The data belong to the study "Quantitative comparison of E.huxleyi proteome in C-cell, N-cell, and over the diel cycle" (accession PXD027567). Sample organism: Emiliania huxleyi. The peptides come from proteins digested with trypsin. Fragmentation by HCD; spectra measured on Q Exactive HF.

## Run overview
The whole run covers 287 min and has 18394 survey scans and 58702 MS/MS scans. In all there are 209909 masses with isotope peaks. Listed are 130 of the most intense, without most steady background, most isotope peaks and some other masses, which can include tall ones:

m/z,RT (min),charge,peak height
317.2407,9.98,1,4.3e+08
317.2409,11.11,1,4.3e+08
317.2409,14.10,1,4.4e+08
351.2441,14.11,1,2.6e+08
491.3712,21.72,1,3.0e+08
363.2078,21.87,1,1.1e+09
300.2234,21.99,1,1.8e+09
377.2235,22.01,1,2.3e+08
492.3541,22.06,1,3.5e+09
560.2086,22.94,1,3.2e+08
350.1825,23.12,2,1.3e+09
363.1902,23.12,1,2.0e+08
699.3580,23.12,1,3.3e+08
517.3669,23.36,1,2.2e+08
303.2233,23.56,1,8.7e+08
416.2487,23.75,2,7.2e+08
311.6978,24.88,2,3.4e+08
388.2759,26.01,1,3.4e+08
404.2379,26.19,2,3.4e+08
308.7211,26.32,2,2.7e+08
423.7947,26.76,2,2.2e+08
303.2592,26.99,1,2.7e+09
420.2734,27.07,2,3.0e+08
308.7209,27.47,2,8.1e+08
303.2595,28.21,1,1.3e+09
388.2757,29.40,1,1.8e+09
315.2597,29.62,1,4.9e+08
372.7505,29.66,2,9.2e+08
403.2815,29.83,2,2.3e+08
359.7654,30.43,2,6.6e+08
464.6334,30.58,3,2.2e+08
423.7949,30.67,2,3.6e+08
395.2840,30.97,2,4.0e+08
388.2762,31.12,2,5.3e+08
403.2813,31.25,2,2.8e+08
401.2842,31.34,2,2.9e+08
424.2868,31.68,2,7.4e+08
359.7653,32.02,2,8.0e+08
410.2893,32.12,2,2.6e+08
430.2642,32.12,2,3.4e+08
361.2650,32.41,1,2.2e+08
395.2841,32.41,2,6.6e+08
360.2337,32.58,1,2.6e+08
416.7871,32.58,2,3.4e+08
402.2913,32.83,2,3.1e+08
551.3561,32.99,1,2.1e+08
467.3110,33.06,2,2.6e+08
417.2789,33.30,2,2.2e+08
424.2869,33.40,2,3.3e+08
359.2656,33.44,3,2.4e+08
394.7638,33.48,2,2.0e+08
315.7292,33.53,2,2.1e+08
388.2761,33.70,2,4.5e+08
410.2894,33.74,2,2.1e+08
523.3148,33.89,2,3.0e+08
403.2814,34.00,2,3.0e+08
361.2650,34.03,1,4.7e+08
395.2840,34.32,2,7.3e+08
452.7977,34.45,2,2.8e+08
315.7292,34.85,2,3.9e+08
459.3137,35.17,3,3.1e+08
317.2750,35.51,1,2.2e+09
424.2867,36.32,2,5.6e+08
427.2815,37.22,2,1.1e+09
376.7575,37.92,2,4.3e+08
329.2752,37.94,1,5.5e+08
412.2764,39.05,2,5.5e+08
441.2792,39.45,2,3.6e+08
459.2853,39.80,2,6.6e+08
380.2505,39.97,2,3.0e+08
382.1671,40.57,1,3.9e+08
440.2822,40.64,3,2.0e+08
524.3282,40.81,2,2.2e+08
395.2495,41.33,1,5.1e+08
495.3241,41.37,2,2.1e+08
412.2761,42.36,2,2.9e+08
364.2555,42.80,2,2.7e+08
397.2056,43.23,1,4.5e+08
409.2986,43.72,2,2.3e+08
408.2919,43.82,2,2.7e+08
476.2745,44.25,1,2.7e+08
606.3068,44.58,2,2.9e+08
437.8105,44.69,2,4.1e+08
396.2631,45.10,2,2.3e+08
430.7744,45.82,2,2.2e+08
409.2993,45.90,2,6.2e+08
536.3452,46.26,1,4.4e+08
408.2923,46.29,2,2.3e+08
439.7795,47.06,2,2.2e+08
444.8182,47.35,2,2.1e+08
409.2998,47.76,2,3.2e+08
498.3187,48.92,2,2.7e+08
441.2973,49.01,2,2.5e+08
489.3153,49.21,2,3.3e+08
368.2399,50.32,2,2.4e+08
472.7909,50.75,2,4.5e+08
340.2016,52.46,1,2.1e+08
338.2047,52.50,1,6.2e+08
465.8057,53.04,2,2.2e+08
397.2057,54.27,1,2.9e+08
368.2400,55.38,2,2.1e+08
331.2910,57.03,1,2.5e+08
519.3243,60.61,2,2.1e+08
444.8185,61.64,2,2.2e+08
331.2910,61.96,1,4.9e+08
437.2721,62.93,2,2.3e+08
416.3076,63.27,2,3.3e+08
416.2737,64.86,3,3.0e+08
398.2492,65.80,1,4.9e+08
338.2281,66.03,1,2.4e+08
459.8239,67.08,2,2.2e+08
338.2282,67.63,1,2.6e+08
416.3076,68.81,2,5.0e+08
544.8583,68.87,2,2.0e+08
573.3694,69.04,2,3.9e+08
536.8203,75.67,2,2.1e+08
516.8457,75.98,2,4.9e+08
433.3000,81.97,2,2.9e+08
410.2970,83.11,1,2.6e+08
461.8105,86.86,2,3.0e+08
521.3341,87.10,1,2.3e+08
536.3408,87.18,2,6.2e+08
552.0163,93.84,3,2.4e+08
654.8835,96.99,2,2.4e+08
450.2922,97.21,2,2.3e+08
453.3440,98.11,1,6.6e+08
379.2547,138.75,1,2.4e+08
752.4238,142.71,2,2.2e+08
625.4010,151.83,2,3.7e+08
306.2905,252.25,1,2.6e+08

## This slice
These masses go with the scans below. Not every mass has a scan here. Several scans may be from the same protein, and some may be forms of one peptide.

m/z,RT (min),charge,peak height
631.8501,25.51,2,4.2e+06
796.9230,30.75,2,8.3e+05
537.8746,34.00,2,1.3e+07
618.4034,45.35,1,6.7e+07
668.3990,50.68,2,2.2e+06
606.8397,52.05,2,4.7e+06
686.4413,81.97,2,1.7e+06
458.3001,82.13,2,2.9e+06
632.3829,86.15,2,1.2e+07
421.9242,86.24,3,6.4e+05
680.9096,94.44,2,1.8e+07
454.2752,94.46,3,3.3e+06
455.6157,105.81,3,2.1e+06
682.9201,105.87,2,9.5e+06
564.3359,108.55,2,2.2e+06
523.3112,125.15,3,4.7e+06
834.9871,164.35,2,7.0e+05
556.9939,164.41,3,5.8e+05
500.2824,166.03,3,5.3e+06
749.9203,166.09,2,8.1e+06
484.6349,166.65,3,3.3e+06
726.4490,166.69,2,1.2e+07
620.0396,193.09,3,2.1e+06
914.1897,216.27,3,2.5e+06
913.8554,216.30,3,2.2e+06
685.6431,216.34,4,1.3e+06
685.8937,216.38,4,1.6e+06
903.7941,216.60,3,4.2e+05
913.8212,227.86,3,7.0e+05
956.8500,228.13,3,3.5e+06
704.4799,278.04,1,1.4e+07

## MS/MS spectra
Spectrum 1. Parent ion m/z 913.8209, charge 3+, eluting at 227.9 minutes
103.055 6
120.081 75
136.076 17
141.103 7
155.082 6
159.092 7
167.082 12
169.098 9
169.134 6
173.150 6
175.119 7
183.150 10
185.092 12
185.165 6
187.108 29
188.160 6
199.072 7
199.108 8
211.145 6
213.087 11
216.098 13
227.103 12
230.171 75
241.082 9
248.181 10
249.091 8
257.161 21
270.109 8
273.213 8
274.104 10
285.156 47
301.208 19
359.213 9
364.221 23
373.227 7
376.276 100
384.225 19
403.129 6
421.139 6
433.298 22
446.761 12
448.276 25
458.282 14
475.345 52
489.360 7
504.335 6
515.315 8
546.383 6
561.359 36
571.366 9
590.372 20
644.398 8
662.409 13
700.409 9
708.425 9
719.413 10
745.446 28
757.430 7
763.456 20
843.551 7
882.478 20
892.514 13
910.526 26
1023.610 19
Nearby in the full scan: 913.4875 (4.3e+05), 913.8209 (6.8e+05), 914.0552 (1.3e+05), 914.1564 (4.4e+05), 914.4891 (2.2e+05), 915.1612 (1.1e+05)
Ions assigned: 376.276 -> y1; 475.345 -> y2; 590.372 -> y3; 719.413 -> y4; 882.478 -> y5; 301.208 -> b1; 448.276 -> b2; 561.359 -> b3; 662.409 -> b4; 763.456 -> b5; 910.526 -> b6; 1023.610 -> b7; 644.398 -> b4-H2O; 745.446 -> b5-H2O; 892.514 -> b6-H2O; 273.213 -> a1; 169.098 -> internal VS-H2O; 187.108 -> internal VS; 216.098 -> internal SQ; 249.091 -> internal M(+15.99)T; 274.104 -> internal TGD; 421.139 -> internal M(+15.99)TGD; 120.081 -> imm(F); 136.076 -> imm(Y); 230.171 -> tag ion
Likeliest peptide: (+229.16)-AFLTTFLVSQM(+15.99)TGDVYEDVK(+229.16) picked at isotope +1 - good, 85%; or none of these - speculative, 15%

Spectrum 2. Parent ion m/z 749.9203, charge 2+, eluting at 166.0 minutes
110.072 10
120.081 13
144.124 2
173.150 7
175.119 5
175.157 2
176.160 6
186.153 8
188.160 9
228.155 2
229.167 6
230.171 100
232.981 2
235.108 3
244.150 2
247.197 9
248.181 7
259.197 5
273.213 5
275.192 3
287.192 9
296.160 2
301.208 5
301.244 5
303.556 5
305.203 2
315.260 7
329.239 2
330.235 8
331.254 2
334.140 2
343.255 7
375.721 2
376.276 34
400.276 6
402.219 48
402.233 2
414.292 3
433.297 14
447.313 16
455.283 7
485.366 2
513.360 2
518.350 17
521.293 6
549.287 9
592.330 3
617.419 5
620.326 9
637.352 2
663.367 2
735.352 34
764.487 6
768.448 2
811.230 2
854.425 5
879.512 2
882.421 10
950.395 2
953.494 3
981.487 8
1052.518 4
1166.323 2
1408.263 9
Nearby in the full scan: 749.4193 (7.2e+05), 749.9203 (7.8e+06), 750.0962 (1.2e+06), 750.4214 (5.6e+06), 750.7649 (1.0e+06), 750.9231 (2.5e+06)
Ions assigned: 376.276 -> y1; 447.313 -> y2; 518.350 -> y3; 617.419 -> y4; 764.487 -> y5; 879.512 -> y6; 287.192 -> b1; 402.219 -> b2; 549.287 -> b3; 620.326 -> b4; 735.352 -> b5; 882.421 -> b6; 981.487 -> b7; 1052.518 -> b8; 259.197 -> a1; 521.293 -> a3; 592.330 -> a4; 854.425 -> a6; 953.494 -> a7; 334.140 -> internal DFA; 120.081 -> imm(F); 230.171 -> tag ion
Likeliest peptide: (+229.16)-GDFADFVAAK(+229.16) - firm, 99%

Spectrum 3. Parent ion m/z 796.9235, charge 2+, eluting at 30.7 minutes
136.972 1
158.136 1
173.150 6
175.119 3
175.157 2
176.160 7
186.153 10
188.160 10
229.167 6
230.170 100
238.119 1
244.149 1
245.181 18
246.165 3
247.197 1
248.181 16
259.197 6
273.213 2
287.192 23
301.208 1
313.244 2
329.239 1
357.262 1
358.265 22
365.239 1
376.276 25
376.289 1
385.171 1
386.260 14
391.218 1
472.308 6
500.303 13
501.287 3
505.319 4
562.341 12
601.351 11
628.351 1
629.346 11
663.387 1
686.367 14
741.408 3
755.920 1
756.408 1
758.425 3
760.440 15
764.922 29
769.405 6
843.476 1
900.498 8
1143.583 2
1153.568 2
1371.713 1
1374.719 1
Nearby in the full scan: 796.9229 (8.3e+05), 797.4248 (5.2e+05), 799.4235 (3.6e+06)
Ions assigned: 376.276 -> y1; 505.319 -> y2; 562.341 -> y3; 663.387 -> y4; 760.440 -> y5; 287.192 -> b1; 386.260 -> b2; 500.303 -> b3; 629.346 -> b4; 686.367 -> b5; 843.476 -> y6-CH4SO; 900.498 -> y7-CH4SO; 1143.583 -> y9-CH4SO; 769.405 -> b6-CH4SO; 1153.568 -> b10-CH4SO; 259.197 -> a1; 358.265 -> a2; 472.308 -> a3; 601.351 -> a4; 764.922 -> p-CH4SO²⁺; 385.171 -> internal PTGE; 230.170 -> tag ion
Likeliest peptide: (+229.16)-GVNEGM(+15.99)PTGEK(+229.16) - firm, 99%

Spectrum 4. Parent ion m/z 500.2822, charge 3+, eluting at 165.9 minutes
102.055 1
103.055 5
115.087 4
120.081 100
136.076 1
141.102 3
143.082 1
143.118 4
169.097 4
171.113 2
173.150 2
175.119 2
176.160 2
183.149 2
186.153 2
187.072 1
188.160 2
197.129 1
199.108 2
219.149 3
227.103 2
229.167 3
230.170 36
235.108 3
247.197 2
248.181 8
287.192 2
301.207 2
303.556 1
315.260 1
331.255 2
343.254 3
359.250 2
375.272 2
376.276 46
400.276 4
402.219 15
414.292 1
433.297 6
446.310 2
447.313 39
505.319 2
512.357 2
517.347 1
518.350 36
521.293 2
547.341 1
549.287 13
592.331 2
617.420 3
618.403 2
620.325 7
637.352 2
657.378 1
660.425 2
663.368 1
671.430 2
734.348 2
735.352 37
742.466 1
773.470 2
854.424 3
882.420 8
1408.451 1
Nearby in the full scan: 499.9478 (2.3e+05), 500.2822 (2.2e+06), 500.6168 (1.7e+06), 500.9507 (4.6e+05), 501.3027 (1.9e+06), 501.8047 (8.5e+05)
Same neutral mass as scan 2, at another charge and at about the same time. The peaks in common include scan 2's b3, b4, b5, b6, y1, y2, y3 and y4.
Ions assigned: 376.276 -> y1; 447.313 -> y2; 518.350 -> y3; 617.420 -> y4; 287.192 -> b1; 402.219 -> b2; 549.287 -> b3; 620.325 -> b4; 735.352 -> b5; 882.420 -> b6; 359.250 -> y1-NH3; 521.293 -> a3; 592.331 -> a4; 854.424 -> a6; 115.087 -> internal AA-CO; 143.082 -> internal AA; 143.118 -> internal VA-CO; 171.113 -> internal VA; 187.072 -> internal AD; 120.081 -> imm(F); 230.170 -> tag ion
Likeliest peptide: (+229.16)-GDFADFVAAK(+229.16) - firm, 99%

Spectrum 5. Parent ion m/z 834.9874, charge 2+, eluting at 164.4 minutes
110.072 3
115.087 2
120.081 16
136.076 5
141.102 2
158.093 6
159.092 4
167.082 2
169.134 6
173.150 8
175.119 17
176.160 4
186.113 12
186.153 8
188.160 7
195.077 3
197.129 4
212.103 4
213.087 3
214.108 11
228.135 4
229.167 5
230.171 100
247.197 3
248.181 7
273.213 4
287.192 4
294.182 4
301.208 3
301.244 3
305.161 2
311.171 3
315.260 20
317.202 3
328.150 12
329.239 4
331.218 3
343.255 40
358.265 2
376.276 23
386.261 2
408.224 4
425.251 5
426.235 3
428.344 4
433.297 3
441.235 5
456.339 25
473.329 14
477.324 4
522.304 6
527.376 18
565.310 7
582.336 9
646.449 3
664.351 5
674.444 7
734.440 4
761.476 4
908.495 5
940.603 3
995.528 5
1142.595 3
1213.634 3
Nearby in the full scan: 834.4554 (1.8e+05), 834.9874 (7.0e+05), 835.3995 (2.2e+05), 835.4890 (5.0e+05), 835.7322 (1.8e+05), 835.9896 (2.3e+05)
Ions assigned: 175.119 -> y1; 582.336 -> y5; 908.495 -> y8; 995.528 -> y9; 1142.595 -> y10; 1213.634 -> y11; 343.255 -> b1; 456.339 -> b2; 527.376 -> b3; 674.444 -> b4; 761.476 -> b5; 158.093 -> y1-NH3; 565.310 -> y5-NH3; 315.260 -> a1; 428.344 -> a2; 646.449 -> a4; 294.182 -> internal PPV; 311.171 -> internal PVN; 408.224 -> internal PPVN; 120.081 -> imm(F); 230.171 -> tag ion
Likeliest peptide: (+229.16)-LLAFSPTQPPVNR - firm, 99%

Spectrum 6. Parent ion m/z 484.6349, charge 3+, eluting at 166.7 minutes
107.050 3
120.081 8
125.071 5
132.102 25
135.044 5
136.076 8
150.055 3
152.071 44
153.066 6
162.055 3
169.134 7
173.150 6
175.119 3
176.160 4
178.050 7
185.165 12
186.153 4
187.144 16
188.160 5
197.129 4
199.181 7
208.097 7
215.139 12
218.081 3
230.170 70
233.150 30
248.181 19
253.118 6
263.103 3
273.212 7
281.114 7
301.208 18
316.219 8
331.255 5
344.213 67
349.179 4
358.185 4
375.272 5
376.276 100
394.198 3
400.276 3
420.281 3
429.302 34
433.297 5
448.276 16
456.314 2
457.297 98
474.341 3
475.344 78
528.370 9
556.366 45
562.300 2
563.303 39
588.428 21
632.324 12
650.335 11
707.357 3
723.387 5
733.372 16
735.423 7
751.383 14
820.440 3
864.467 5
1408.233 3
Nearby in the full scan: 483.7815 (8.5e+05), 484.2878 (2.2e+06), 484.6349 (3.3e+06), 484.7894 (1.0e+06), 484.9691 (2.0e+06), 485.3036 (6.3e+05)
Ions assigned: 376.276 -> y1; 475.344 -> y2; 588.428 -> y3; 301.208 -> b1; 448.276 -> b2; 563.303 -> b3; 650.335 -> b4; 751.383 -> b5; 864.467 -> b6; 632.324 -> b4-H2O; 733.372 -> b5-H2O; 273.212 -> a1; 420.281 -> a2; 723.387 -> a5; 120.081 -> imm(F); 230.170 -> tag ion
Likeliest peptide: (+229.16)-AFDSTLLVK(+229.16) - firm, 99%

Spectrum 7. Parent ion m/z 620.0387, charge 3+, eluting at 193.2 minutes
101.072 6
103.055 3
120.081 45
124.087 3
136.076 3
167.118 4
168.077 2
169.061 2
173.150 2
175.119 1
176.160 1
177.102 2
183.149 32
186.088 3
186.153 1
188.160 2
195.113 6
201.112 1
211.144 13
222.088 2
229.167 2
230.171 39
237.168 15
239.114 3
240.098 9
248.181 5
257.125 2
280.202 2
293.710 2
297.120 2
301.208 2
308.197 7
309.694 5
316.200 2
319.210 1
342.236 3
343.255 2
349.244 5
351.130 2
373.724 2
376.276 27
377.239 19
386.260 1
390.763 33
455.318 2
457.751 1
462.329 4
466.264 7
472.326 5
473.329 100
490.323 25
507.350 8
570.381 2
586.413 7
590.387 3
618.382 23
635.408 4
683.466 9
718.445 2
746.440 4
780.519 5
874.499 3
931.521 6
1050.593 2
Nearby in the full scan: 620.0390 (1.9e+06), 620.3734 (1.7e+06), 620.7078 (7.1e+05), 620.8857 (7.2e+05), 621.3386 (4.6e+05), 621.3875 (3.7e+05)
Ions assigned: 376.276 -> y1; 473.329 -> y2; 237.168 -> y2²⁺; 586.413 -> y3; 293.710 -> y3²⁺; 683.466 -> y4; 342.236 -> y4²⁺; 780.519 -> y5; 390.763 -> y5²⁺; 377.239 -> b1; 490.323 -> b2; 618.382 -> b3; 746.440 -> b4; 874.499 -> b5; 931.521 -> b6; 455.318 -> y2-H2O; 349.244 -> a1; 462.329 -> a2; 590.387 -> a3; 718.445 -> a4; 167.118 -> internal PP-CO; 183.149 -> internal PL-CO; 186.088 -> internal QG; 195.113 -> internal PP; 211.144 -> internal PL; 257.125 -> internal QQ; 308.197 -> internal PPL; 101.072 -> imm(Q); 120.081 -> imm(F); 230.171 -> tag ion
Likeliest peptide: (+229.16)-FLQQQGFPPLPK(+229.16) - firm, 99%

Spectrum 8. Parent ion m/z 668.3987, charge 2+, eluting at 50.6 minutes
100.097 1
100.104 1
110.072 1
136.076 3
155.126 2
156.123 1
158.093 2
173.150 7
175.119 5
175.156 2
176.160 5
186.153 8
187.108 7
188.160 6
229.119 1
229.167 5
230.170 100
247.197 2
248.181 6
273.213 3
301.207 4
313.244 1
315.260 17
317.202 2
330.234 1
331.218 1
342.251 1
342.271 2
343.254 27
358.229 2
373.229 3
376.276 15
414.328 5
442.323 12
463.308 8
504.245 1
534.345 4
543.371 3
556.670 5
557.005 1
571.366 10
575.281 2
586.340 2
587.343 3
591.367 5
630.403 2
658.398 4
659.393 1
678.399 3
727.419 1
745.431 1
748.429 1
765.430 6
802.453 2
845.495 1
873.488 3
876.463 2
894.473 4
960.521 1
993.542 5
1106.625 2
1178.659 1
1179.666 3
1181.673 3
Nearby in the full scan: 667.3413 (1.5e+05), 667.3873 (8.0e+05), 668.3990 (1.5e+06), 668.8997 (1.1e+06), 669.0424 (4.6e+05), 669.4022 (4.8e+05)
Ions assigned: 376.276 -> y1; 463.308 -> y2; 534.345 -> y3; 591.367 -> y4; 678.399 -> y5; 765.430 -> y6; 894.473 -> y7; 993.542 -> y8; 343.254 -> b1; 442.323 -> b2; 571.366 -> b3; 658.398 -> b4; 745.431 -> b5; 802.453 -> b6; 873.488 -> b7; 960.521 -> b8; 876.463 -> y7-H2O; 727.419 -> b5-H2O; 315.260 -> a1; 414.328 -> a2; 543.371 -> a3; 630.403 -> a4; 845.495 -> a7; 659.393 -> p-H2O²⁺; 230.170 -> tag ion
Likeliest peptide: (+229.16)-LVESSGASK(+229.16) - firm, 99%

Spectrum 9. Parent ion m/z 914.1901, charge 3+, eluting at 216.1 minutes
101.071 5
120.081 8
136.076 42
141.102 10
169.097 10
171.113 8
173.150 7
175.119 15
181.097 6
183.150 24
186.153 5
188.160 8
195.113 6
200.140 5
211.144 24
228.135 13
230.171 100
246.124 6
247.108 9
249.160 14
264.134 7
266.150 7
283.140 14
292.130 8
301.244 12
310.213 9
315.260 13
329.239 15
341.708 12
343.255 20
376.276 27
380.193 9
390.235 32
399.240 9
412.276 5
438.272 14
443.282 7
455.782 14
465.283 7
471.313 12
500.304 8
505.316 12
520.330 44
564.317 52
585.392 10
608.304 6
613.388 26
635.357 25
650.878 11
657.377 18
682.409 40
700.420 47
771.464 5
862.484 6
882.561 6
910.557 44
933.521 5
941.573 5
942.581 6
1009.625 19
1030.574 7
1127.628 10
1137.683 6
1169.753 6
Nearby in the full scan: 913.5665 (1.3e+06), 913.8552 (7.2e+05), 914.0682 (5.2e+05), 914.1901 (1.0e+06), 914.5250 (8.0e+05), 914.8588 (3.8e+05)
Ions assigned: 376.276 -> y1; 520.330 -> y3; 635.357 -> y4; 862.484 -> y6; 933.521 -> y7; 1030.574 -> y8; 1127.628 -> y9; 564.317 -> y9²⁺; 329.239 -> b1; 443.282 -> b2; 500.304 -> b3; 613.388 -> b4; 700.420 -> b5; 910.557 -> b7; 1009.625 -> b8; 1137.683 -> b9; 682.409 -> b5-H2O; 301.244 -> a1; 585.392 -> a4; 882.561 -> a7; 141.102 -> internal AP-CO; 169.097 -> internal AP; 171.113 -> internal GL; 183.150 -> internal PL-CO; 195.113 -> internal PP; 200.140 -> internal VQ-CO; 211.144 -> internal PL; 228.135 -> internal VQ; 264.134 -> internal QY-CO; 266.150 -> internal APP; 283.140 -> internal PAN; 292.130 -> internal QY; 310.213 -> internal PLV; 380.193 -> internal PPAN; 438.272 -> internal PLVQ; 608.304 -> internal PPANID; 101.071 -> imm(Q); 136.076 -> imm(Y); 230.171 -> tag ion
Likeliest peptide: (+229.16)-VNGLSPLVQYIGAAPPANIDGSK(+229.16) picked at isotope +1 - firm, 99%

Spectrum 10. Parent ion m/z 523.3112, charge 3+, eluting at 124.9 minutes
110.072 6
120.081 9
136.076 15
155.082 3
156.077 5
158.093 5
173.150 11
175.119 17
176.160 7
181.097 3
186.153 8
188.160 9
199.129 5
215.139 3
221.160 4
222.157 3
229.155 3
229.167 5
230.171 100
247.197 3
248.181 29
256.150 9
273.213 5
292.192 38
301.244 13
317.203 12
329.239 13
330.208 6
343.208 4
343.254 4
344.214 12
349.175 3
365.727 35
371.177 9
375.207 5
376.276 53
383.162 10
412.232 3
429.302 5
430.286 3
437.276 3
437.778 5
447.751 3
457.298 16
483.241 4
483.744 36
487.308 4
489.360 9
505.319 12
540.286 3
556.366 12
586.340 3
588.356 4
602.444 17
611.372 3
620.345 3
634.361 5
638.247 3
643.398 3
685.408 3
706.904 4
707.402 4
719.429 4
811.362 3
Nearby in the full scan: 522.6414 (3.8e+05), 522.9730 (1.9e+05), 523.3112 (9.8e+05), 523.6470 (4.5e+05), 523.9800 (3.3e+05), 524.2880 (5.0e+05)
Ions assigned: 376.276 -> y1; 505.319 -> y2; 375.207 -> y4²⁺; 344.214 -> b1; 457.298 -> b2; 556.366 -> b3; 719.429 -> b4; 487.308 -> y2-H2O; 588.356 -> y3-CH4SO; 685.408 -> y4-CH4SO; 343.208 -> y4-CH4SO²⁺; 429.302 -> a2; 136.076 -> imm(Y); 230.171 -> tag ion
Likeliest peptide: (+229.16)-NLVYVPM(+15.99)EK(+229.16) picked at isotope +1 - good, 90%

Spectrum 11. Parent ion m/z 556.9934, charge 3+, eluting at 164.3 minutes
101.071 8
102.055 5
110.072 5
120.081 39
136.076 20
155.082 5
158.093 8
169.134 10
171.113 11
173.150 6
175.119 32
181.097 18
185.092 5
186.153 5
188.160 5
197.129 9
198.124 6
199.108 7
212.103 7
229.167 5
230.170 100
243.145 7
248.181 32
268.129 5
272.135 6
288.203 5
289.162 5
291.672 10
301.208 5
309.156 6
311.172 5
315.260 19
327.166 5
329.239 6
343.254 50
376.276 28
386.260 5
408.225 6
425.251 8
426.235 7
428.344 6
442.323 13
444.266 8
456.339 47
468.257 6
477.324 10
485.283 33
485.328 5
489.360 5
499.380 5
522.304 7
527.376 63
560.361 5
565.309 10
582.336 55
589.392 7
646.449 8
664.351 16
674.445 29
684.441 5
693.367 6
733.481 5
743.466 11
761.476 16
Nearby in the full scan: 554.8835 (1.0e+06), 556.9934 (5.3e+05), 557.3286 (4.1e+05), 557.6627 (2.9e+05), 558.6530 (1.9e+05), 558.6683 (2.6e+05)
The same neutral mass as scan 5, at another charge and at about the same time. Shared peaks include scan 5's b1, b2, b3, b4, b5, y1 and y5.
Ions assigned: 175.119 -> y1; 289.162 -> y2; 485.283 -> y4; 243.145 -> y4²⁺; 582.336 -> y5; 291.672 -> y5²⁺; 343.254 -> b1; 456.339 -> b2; 527.376 -> b3; 674.445 -> b4; 761.476 -> b5; 158.093 -> y1-NH3; 272.135 -> y2-NH3; 468.257 -> y4-NH3; 565.309 -> y5-NH3; 693.367 -> y6-NH3; 743.466 -> b5-H2O; 315.260 -> a1; 428.344 -> a2; 499.380 -> a3; 646.449 -> a4; 733.481 -> a5; 169.134 -> internal PV-CO; 171.113 -> internal PT-CO; 181.097 -> internal PT-H2O; 185.092 -> internal SP; 197.129 -> internal PV; 199.108 -> internal PT; 309.156 -> internal PTQ-H2O; 311.172 -> internal PVN; 327.166 -> internal PTQ; 408.225 -> internal PPVN; 101.071 -> imm(Q); 120.081 -> imm(F); 230.170 -> tag ion
Likeliest peptide: (+229.16)-LLAFSPTQPPVNR - firm, 99%

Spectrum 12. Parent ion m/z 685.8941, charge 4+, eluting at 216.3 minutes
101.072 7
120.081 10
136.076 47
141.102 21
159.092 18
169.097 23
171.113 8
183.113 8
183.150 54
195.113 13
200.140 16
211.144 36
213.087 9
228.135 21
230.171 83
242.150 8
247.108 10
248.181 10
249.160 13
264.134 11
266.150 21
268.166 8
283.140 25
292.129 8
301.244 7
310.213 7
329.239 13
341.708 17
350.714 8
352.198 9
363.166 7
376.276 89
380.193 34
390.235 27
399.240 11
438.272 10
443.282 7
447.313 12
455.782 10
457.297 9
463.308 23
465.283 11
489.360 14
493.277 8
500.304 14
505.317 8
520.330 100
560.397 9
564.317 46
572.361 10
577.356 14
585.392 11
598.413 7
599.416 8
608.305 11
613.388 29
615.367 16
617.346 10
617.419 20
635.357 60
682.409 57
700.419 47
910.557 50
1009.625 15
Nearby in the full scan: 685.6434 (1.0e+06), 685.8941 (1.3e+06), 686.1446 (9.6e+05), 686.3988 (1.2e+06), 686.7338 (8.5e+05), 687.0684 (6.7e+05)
Ions assigned: 376.276 -> y1; 463.308 -> y2; 520.330 -> y3; 635.357 -> y4; 564.317 -> y9²⁺; 329.239 -> b1; 443.282 -> b2; 500.304 -> b3; 613.388 -> b4; 700.419 -> b5; 910.557 -> b7; 1009.625 -> b8; 617.346 -> y4-H2O; 682.409 -> b5-H2O; 301.244 -> a1; 585.392 -> a4; 141.102 -> internal AP-CO; 169.097 -> internal AP; 171.113 -> internal GL; 183.150 -> internal PL-CO; 195.113 -> internal PP; 200.140 -> internal VQ-CO; 211.144 -> internal PL; 228.135 -> internal VQ; 242.150 -> internal IGA; 264.134 -> internal QY-CO; 266.150 -> internal APP; 283.140 -> internal PAN; 292.129 -> internal QY; 310.213 -> internal PLV; 380.193 -> internal PPAN; 438.272 -> internal PLVQ; 493.277 -> internal PPANI; 608.305 -> internal PPANID; 101.072 -> imm(Q); 136.076 -> imm(Y); 230.171 -> tag ion
Likeliest peptide: (+229.16)-VNGLSPLVQYIGAAPPANIDGSK(+229.16) picked at isotope +1 - firm, 99%

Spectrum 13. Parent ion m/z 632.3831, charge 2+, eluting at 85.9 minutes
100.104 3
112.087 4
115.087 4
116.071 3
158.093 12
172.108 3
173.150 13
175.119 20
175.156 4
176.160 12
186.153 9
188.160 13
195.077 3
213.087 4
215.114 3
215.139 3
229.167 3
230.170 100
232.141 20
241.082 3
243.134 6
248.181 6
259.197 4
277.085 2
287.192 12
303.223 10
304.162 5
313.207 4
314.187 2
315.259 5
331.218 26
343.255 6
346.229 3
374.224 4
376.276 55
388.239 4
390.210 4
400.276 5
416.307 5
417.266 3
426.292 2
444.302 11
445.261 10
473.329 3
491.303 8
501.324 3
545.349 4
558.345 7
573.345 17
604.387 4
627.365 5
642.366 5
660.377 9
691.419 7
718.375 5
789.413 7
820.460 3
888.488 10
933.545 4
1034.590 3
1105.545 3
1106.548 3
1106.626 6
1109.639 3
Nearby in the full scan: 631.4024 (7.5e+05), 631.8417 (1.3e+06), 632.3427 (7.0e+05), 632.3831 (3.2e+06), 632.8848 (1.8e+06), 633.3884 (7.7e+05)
Ions assigned: 376.276 -> y1; 491.303 -> y2; 604.387 -> y3; 691.419 -> y4; 820.460 -> y5; 933.545 -> y6; 331.218 -> b1; 444.302 -> b2; 573.345 -> b3; 660.377 -> b4; 888.488 -> b6; 426.292 -> b2-H2O; 642.366 -> b4-H2O; 303.223 -> a1; 416.307 -> a2; 545.349 -> a3; 230.170 -> tag ion
Likeliest peptide: (+229.16)-TLESIDK(+229.16) - firm, 99%

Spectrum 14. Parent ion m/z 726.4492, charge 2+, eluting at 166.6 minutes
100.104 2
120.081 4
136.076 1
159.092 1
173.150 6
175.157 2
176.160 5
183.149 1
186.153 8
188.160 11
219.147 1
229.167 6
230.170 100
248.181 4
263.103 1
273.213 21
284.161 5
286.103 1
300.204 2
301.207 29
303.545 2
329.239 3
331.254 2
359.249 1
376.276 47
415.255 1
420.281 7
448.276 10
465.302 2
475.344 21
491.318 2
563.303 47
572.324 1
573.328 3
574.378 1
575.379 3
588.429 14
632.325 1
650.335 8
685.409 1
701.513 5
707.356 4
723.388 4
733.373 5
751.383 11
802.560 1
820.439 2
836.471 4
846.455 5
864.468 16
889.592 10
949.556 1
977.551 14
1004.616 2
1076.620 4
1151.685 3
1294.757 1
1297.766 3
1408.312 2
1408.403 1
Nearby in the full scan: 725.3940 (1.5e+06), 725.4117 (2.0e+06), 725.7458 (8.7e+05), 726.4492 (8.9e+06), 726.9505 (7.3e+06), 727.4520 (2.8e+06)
The same neutral mass as scan 6, in a different charge state and at about the same time. The peaks in common include that scan's b2, b3, b4, b5, b6, y1, y2 and y3.
Ions assigned: 376.276 -> y1; 475.344 -> y2; 588.429 -> y3; 701.513 -> y4; 802.560 -> y5; 889.592 -> y6; 1004.616 -> y7; 1151.685 -> y8; 301.207 -> b1; 448.276 -> b2; 563.303 -> b3; 650.335 -> b4; 751.383 -> b5; 864.468 -> b6; 977.551 -> b7; 1076.620 -> b8; 359.249 -> y1-NH3; 632.325 -> b4-H2O; 733.373 -> b5-H2O; 846.455 -> b6-H2O; 273.213 -> a1; 420.281 -> a2; 723.388 -> a5; 836.471 -> a6; 949.556 -> a7; 263.103 -> internal FD; 415.255 -> internal STLL; 120.081 -> imm(F); 230.170 -> tag ion
Likeliest peptide: (+229.16)-AFDSTLLVK(+229.16) - firm, 99%

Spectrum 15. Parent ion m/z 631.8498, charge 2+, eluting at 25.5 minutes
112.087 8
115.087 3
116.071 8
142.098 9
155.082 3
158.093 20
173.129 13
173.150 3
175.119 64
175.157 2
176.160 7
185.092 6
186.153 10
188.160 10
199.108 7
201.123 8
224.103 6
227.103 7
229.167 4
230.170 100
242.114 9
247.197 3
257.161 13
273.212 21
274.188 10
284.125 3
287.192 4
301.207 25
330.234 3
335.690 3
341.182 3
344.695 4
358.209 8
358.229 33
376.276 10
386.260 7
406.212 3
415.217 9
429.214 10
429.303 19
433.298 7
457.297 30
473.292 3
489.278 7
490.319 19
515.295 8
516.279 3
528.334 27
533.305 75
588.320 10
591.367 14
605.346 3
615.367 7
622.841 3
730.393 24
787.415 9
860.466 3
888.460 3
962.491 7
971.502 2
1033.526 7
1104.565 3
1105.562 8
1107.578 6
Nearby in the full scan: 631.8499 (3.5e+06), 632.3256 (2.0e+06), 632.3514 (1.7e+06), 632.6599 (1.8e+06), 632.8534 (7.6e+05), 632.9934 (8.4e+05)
Ions assigned: 175.119 -> y1; 274.188 -> y2; 533.305 -> y5; 962.491 -> y10; 301.207 -> b1; 358.229 -> b2; 457.297 -> b3; 528.334 -> b4; 615.367 -> b5; 730.393 -> b6; 787.415 -> b7; 888.460 -> b8; 158.093 -> y1-NH3; 257.161 -> y2-NH3; 358.209 -> y3-NH3; 515.295 -> y5-H2O; 516.279 -> y5-NH3; 971.502 -> b9-H2O; 273.212 -> a1; 330.234 -> a2; 429.303 -> a3; 860.466 -> a8; 622.841 -> p-H2O²⁺; 173.129 -> internal TV-CO; 201.123 -> internal TV; 112.087 -> imm(R-NH3); 230.170 -> tag ion
Likeliest peptide: (+229.16)-AGVASDGTTVR - firm, 99%

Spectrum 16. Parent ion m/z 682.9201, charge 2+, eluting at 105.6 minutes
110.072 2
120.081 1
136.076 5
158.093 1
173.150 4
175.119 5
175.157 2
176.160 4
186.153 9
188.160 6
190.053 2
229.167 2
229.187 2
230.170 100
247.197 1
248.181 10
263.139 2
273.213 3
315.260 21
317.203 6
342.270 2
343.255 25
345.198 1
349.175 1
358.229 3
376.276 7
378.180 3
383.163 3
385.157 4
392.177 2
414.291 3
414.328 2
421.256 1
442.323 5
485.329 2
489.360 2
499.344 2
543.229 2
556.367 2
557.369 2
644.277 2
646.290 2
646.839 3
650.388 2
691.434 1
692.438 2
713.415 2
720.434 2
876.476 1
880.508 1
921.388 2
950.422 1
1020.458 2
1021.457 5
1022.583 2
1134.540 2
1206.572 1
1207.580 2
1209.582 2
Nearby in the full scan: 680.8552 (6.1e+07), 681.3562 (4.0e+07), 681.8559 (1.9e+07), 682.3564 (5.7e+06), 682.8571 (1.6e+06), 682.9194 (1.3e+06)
Ions assigned: 376.276 -> y1; 489.360 -> y2; 880.508 -> y5; 1022.583 -> y7; 343.255 -> b1; 414.291 -> b2; 485.329 -> b3; 713.415 -> b5; 876.476 -> b6; 315.260 -> a1; 136.076 -> imm(Y); 230.170 -> tag ion
Likeliest peptide: (+229.16)-IAANNYLK(+229.16) - firm, 99%

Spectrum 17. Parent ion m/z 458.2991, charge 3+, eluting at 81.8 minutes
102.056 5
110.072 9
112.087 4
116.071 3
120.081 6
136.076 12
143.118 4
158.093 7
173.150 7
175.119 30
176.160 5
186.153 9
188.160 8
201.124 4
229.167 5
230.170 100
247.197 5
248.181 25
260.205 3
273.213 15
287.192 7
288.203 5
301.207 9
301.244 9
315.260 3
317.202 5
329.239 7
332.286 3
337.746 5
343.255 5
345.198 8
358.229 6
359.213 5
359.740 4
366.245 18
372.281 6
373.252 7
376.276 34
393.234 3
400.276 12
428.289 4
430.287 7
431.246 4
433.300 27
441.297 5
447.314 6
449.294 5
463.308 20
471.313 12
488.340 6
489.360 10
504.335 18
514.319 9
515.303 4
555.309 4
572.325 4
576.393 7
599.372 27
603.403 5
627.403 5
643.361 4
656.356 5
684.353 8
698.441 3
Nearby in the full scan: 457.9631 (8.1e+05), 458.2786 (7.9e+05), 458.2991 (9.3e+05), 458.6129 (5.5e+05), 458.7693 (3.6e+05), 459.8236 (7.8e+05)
Ions assigned: 376.276 -> y1; 447.314 -> y2; 504.335 -> y3; 603.403 -> y4; 301.207 -> b1; 400.276 -> b2; 471.313 -> b3; 599.372 -> b4; 698.441 -> b5; 430.287 -> y2-NH3; 273.213 -> a1; 372.281 -> a2; 230.170 -> tag ion
Likeliest peptide: (+229.16)-AVAQVAVGAK(+229.16) picked at isotope +1 - firm, 99%

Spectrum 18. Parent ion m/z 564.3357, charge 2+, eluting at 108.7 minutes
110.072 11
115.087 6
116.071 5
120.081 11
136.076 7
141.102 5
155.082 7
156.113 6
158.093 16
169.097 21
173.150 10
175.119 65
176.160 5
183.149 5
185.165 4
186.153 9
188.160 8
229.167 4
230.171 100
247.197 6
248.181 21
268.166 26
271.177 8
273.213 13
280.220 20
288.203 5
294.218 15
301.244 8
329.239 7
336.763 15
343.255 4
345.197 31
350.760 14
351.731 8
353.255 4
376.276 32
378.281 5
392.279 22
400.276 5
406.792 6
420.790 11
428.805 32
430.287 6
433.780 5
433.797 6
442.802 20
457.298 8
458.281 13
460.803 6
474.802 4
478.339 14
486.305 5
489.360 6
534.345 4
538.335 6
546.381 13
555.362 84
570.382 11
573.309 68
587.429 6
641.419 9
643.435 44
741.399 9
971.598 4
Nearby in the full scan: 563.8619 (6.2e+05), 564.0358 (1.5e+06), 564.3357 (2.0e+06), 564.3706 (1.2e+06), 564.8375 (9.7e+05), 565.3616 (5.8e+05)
Ions assigned: 175.119 -> y1; 288.203 -> y2; 555.362 -> y5; 345.197 -> b1; 458.281 -> b2; 573.309 -> b3; 741.399 -> b5; 158.093 -> y1-NH3; 271.177 -> y2-NH3; 538.335 -> y5-NH3; 430.287 -> a2; 268.166 -> internal PAV; 230.171 -> tag ion
Likeliest peptide: (+229.16)-DLDPAVLR - firm, 99%

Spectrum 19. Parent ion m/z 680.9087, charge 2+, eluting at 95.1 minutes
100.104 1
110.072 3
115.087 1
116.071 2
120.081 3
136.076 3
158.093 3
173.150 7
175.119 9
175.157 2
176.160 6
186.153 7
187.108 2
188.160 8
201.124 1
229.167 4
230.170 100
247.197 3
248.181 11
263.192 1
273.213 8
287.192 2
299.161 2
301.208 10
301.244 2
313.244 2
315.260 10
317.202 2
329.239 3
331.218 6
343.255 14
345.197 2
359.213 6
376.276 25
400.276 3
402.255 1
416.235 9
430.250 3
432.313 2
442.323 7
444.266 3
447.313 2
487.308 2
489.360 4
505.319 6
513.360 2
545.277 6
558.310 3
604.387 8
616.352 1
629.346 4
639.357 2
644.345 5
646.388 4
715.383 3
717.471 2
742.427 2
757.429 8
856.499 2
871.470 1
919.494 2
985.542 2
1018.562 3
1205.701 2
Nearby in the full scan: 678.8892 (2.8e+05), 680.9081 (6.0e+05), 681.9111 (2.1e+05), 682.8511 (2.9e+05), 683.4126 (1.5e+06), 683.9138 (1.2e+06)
Ions assigned: 376.276 -> y1; 505.319 -> y2; 604.387 -> y3; 717.471 -> y4; 301.208 -> b1; 416.235 -> b2; 545.277 -> b3; 644.345 -> b4; 757.429 -> b5; 856.499 -> b6; 985.542 -> b7; 487.308 -> y2-H2O; 273.213 -> a1; 616.352 -> a4; 230.170 -> tag ion
Likeliest peptide: (+229.16)-ADEVIVEK(+229.16) - firm, 99%

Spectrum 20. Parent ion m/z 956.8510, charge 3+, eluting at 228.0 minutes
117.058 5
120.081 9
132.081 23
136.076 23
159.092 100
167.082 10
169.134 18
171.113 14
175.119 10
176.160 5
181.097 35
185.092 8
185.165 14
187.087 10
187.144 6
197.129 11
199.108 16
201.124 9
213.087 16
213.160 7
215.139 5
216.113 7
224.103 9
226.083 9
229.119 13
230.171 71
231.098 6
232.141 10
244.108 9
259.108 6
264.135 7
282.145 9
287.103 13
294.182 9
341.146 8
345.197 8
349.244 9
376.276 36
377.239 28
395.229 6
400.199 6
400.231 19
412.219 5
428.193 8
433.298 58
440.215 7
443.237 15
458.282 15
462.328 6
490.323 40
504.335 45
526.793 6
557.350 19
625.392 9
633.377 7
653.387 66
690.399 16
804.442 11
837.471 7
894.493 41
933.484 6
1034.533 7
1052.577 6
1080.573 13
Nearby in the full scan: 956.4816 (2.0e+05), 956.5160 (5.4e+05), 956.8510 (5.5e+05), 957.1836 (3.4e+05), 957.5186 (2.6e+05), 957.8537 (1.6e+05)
Ions assigned: 376.276 -> y1; 433.298 -> y2; 504.335 -> y3; 633.377 -> y4; 690.399 -> y5; 804.442 -> y6; 933.484 -> y7; 1034.533 -> y8; 377.239 -> b1; 490.323 -> b2; 653.387 -> b3; 837.471 -> b5; 894.493 -> b6; 1080.573 -> b7; 349.244 -> a1; 462.328 -> a2; 625.392 -> a3; 1052.577 -> a7; 167.082 -> internal PS-H2O; 171.113 -> internal TP-CO; 181.097 -> internal TP-H2O; 185.092 -> internal PS; 185.165 -> internal LV-CO; 187.144 -> internal TL-CO; 197.129 -> internal TL-H2O; 199.108 -> internal TP; 201.124 -> internal VE-CO; 213.087 -> internal ET-H2O; 213.160 -> internal LV; 215.139 -> internal TL; 216.113 -> internal GW-CO; 229.119 -> internal VE; 231.098 -> internal ET; 244.108 -> internal GW; 428.193 -> internal PSGW; 120.081 -> imm(F); 136.076 -> imm(Y); 159.092 -> imm(W); 230.171 -> tag ion
Likeliest peptide: (+229.16)-FLYPSGWLVETPTLTENGEAGK(+229.16) picked at isotope +1 - firm, 99%

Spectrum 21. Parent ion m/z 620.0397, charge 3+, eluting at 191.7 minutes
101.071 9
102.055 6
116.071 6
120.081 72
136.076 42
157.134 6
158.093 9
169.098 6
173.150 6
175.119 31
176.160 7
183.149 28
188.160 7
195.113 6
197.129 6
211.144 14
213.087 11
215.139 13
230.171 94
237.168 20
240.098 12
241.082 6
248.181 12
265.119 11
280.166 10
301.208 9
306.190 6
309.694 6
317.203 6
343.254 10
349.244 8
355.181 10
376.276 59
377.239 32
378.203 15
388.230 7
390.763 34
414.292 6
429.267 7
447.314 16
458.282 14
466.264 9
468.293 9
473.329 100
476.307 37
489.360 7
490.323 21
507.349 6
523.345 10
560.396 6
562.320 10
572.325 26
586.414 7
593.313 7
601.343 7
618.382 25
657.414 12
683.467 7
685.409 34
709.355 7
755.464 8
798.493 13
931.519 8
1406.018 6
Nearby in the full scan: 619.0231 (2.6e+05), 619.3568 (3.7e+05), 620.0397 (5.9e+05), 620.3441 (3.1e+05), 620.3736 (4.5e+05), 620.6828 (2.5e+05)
The same precursor as scan 7. Recurring here: that scan's b3, b6, y1, y2, y2²⁺, y3, y4 and y5²⁺.
Ions assigned: 376.276 -> y1; 473.329 -> y2; 237.168 -> y2²⁺; 586.414 -> y3; 683.467 -> y4; 390.763 -> y5²⁺; 377.239 -> b1; 490.323 -> b2; 618.382 -> b3; 931.519 -> b6; 349.244 -> a1; 101.071 -> imm(Q); 120.081 -> imm(F); 230.171 -> tag ion
Likeliest peptide: (+229.16)-FLQQQGFPPLPK(+229.16) - firm, 99%

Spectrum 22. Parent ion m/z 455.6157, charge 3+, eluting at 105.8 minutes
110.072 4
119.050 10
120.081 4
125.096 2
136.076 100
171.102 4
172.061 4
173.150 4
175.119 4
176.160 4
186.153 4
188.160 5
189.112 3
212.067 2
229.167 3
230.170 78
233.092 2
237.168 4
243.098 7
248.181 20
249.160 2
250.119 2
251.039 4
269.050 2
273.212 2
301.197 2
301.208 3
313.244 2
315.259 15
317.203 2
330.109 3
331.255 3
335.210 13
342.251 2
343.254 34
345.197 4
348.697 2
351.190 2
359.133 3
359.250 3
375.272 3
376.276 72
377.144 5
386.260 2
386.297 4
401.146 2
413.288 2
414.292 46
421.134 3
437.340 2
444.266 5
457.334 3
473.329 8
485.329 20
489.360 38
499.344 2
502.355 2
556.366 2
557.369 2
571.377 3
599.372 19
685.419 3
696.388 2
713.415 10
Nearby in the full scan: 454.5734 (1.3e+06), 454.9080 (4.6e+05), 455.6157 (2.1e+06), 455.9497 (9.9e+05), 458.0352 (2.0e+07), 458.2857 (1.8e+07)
Same neutral mass as scan 16, at another charge and at about the same time. The peaks in common include that scan's b1, b2, b3, b5, y1 and y2.
Ions assigned: 376.276 -> y1; 489.360 -> y2; 343.254 -> b1; 414.292 -> b2; 485.329 -> b3; 599.372 -> b4; 713.415 -> b5; 359.250 -> y1-NH3; 696.388 -> b5-NH3; 315.259 -> a1; 386.297 -> a2; 457.334 -> a3; 571.377 -> a4; 685.419 -> a5; 136.076 -> imm(Y); 230.170 -> tag ion
Likeliest peptide: (+229.16)-IAANNYLK(+229.16) - firm, 99%

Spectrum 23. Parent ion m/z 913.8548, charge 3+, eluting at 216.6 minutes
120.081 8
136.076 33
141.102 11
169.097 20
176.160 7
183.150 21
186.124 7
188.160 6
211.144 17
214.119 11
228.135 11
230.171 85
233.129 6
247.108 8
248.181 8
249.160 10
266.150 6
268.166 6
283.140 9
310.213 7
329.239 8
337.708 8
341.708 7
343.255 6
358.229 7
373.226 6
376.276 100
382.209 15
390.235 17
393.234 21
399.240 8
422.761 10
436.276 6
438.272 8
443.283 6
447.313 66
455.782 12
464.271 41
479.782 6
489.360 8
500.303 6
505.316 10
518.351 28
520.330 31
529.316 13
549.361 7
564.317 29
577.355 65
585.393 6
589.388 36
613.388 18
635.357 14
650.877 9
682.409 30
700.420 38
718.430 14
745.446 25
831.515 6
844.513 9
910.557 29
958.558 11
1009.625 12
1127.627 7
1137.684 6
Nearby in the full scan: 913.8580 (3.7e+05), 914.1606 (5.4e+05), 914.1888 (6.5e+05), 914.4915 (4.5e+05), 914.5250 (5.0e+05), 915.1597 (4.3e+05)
Ions assigned: 376.276 -> y1; 520.330 -> y3; 635.357 -> y4; 1127.627 -> y9; 564.317 -> y9²⁺; 329.239 -> b1; 443.283 -> b2; 500.303 -> b3; 613.388 -> b4; 700.420 -> b5; 910.557 -> b7; 1009.625 -> b8; 1137.684 -> b9; 682.409 -> b5-H2O; 585.393 -> a4; 266.150 -> internal APP; 283.140 -> internal PAN; 310.213 -> internal PLV; 438.272 -> internal PLVQ; 136.076 -> imm(Y); 230.171 -> tag ion
Likeliest peptide: (+229.16)-VNGLSPLVQYIGAAPPANIDGSK(+229.16) - firm, 99%

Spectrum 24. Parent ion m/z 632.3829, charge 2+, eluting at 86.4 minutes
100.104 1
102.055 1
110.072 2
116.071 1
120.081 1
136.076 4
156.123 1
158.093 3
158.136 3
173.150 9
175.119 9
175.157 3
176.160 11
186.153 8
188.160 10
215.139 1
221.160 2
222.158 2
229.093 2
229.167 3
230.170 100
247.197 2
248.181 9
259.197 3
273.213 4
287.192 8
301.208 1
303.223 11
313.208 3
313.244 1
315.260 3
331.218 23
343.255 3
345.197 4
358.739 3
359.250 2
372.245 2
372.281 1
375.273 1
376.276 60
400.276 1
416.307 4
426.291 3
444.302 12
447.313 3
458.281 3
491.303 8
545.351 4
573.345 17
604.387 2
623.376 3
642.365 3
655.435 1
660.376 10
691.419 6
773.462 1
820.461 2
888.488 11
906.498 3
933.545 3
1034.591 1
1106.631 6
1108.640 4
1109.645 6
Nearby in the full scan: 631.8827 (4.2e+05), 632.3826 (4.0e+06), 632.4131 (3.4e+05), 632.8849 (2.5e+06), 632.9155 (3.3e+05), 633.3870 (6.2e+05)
Same precursor as scan 13. Recurring here: that scan's b4, b6, y1, y2, y3, y4, y5 and y6.
Ions assigned: 376.276 -> y1; 491.303 -> y2; 604.387 -> y3; 691.419 -> y4; 820.461 -> y5; 933.545 -> y6; 331.218 -> b1; 444.302 -> b2; 573.345 -> b3; 660.376 -> b4; 773.462 -> b5; 888.488 -> b6; 359.250 -> y1-NH3; 426.291 -> b2-H2O; 642.365 -> b4-H2O; 303.223 -> a1; 416.307 -> a2; 545.351 -> a3; 623.376 -> p-H2O²⁺; 102.055 -> imm(E); 230.170 -> tag ion
Likeliest peptide: (+229.16)-TLESIDK(+229.16) - firm, 99%

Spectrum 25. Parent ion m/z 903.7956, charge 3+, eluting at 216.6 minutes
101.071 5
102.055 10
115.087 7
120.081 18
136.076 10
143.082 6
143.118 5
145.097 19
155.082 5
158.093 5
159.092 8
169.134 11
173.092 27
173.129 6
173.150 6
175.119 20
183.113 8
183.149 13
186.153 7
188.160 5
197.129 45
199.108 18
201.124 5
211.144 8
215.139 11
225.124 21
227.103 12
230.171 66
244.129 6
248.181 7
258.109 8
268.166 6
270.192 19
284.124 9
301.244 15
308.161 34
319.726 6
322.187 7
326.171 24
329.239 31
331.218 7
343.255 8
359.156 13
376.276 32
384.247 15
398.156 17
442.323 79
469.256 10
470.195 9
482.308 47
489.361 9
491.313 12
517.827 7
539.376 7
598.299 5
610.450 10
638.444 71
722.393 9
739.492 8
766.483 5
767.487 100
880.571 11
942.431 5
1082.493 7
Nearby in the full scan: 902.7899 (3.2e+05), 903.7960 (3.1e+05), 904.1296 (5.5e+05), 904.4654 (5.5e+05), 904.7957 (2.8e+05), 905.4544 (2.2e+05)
Ions assigned: 175.119 -> y1; 322.187 -> y2; 469.256 -> y3; 598.299 -> y4; 942.431 -> y7; 329.239 -> b1; 442.323 -> b2; 539.376 -> b3; 638.444 -> b4; 767.487 -> b5; 880.571 -> b6; 158.093 -> y1-NH3; 1082.493 -> y9-CH4SO; 301.244 -> a1; 610.450 -> a4; 739.492 -> a5; 244.129 -> internal TAA; 258.109 -> internal AAD; 284.124 -> internal PEG; 308.161 -> internal PVE-H2O; 326.171 -> internal PVE; 359.156 -> internal TAAD; 101.071 -> imm(Q); 102.055 -> imm(E); 120.081 -> imm(F); 230.171 -> tag ion
Likeliest peptide: (+229.16)-VLPVEITAADVPEGM(+15.99)SQEEFFR - firm, 99%

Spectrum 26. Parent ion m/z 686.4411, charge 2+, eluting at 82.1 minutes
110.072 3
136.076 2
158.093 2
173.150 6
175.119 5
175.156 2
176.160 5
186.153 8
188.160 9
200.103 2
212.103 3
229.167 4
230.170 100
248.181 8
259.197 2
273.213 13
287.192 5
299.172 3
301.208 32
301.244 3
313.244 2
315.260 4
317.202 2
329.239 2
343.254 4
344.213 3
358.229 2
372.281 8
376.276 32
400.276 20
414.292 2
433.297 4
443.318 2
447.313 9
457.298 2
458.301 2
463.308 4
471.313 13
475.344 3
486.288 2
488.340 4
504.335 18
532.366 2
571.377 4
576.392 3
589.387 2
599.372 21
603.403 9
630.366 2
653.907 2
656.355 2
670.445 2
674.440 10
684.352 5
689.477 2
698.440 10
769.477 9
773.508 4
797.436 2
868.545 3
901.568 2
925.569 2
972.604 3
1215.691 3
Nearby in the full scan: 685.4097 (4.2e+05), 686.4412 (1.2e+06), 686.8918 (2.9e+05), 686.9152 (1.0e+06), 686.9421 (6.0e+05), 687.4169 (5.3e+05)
Ions assigned: 376.276 -> y1; 447.313 -> y2; 504.335 -> y3; 603.403 -> y4; 674.440 -> y5; 773.508 -> y6; 901.568 -> y7; 972.604 -> y8; 301.208 -> b1; 400.276 -> b2; 471.313 -> b3; 599.372 -> b4; 698.440 -> b5; 769.477 -> b6; 868.545 -> b7; 925.569 -> b8; 273.213 -> a1; 372.281 -> a2; 443.318 -> a3; 571.377 -> a4; 670.445 -> a5; 200.103 -> internal AQ; 299.172 -> internal VAQ; 230.170 -> tag ion
Likeliest peptide: (+229.16)-AVAQVAVGAK(+229.16) - firm, 99%

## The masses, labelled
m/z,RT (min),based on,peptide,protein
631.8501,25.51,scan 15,(+229.16)-AGVASDGTTVR,PsbP C-terminal domain-containing protein (R1FSD7)
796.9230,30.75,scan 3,(+229.16)-GVNEGM(+15.99)PTGEK(+229.16),PsbP C-terminal domain-containing protein (R1FSD7)
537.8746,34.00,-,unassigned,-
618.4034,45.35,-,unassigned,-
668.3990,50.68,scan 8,(+229.16)-LVESSGASK(+229.16),TauD/TfdA-like domain-containing protein (A0A7S3W898)
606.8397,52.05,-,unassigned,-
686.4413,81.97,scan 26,(+229.16)-AVAQVAVGAK(+229.16),TauD/TfdA-like domain-containing protein (A0A7S3W898)
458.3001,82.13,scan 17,(+229.16)-AVAQVAVGAK(+229.16) picked at isotope +1,TauD/TfdA-like domain-containing protein (A0A7S3W898)
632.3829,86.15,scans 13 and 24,(+229.16)-TLESIDK(+229.16),PsbP C-terminal domain-containing protein (R1FSD7)
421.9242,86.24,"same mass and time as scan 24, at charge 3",(+229.16)-TLESIDK(+229.16),PsbP C-terminal domain-containing protein (R1FSD7)
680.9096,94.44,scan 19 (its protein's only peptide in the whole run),(+229.16)-ADEVIVEK(+229.16),Protein kinase domain-containing protein (A0A7S3T579) (rests on one peptide)
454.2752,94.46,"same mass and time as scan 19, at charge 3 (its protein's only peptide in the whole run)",(+229.16)-ADEVIVEK(+229.16),Protein kinase domain-containing protein (A0A7S3T579) (rests on one peptide)
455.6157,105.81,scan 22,(+229.16)-IAANNYLK(+229.16),PsbP C-terminal domain-containing protein (R1FSD7)
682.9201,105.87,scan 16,(+229.16)-IAANNYLK(+229.16),PsbP C-terminal domain-containing protein (R1FSD7)
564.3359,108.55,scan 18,(+229.16)-DLDPAVLR,TauD/TfdA-like domain-containing protein (A0A7S3W898)
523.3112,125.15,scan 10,(+229.16)-NLVYVPM(+15.99)EK(+229.16) picked at isotope +1,TauD/TfdA-like domain-containing protein (A0A7S3W898)
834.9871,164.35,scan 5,(+229.16)-LLAFSPTQPPVNR,TauD/TfdA-like domain-containing protein (A0A7S3W898)
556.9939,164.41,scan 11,(+229.16)-LLAFSPTQPPVNR,TauD/TfdA-like domain-containing protein (A0A7S3W898)
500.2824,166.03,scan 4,(+229.16)-GDFADFVAAK(+229.16),PsbP C-terminal domain-containing protein (R1FSD7)
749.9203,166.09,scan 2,(+229.16)-GDFADFVAAK(+229.16),PsbP C-terminal domain-containing protein (R1FSD7)
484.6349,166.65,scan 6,(+229.16)-AFDSTLLVK(+229.16),PsbP C-terminal domain-containing protein (R1FSD7)
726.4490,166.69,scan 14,(+229.16)-AFDSTLLVK(+229.16),PsbP C-terminal domain-containing protein (R1FSD7)
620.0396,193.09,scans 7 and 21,(+229.16)-FLQQQGFPPLPK(+229.16),PsbP C-terminal domain-containing protein (R1FSD7)
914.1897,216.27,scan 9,(+229.16)-VNGLSPLVQYIGAAPPANIDGSK(+229.16) picked at isotope +1,PsbP C-terminal domain-containing protein (R1FSD7)
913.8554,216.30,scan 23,(+229.16)-VNGLSPLVQYIGAAPPANIDGSK(+229.16),PsbP C-terminal domain-containing protein (R1FSD7)
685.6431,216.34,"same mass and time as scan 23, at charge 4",(+229.16)-VNGLSPLVQYIGAAPPANIDGSK(+229.16),PsbP C-terminal domain-containing protein (R1FSD7)
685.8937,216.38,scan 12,(+229.16)-VNGLSPLVQYIGAAPPANIDGSK(+229.16) picked at isotope +1,PsbP C-terminal domain-containing protein (R1FSD7)
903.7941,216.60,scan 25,(+229.16)-VLPVEITAADVPEGM(+15.99)SQEEFFR,TauD/TfdA-like domain-containing protein (A0A7S3W898)
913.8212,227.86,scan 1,(+229.16)-AFLTTFLVSQM(+15.99)TGDVYEDVK(+229.16) picked at isotope +1,-
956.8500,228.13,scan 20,(+229.16)-FLYPSGWLVETPTLTENGEAGK(+229.16) picked at isotope +1,PsbP C-terminal domain-containing protein (R1FSD7)
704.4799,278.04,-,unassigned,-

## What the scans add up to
- Scans 2, 3, 4, 6, 7, 9, 12, 13, 14, 15, 16, 20, 21, 22, 23 and 24: 9 peptides of PsbP C-terminal domain-containing protein (EMIHUDRAFT_423306, R1FSD7). These scans cover residues 56-77, 82-116, 121-169 and 175-181 of its 291 residues.
- Scans 5, 8, 10, 11, 17, 18, 25 and 26: 6 peptides of TauD/TfdA-like domain-containing protein (EHUX00137_LOCUS13017, A0A7S3W898). These scans cover residues 94-115, 230-237, 277-286, 305-317, 345-353 and 382-390 of its 420 residues.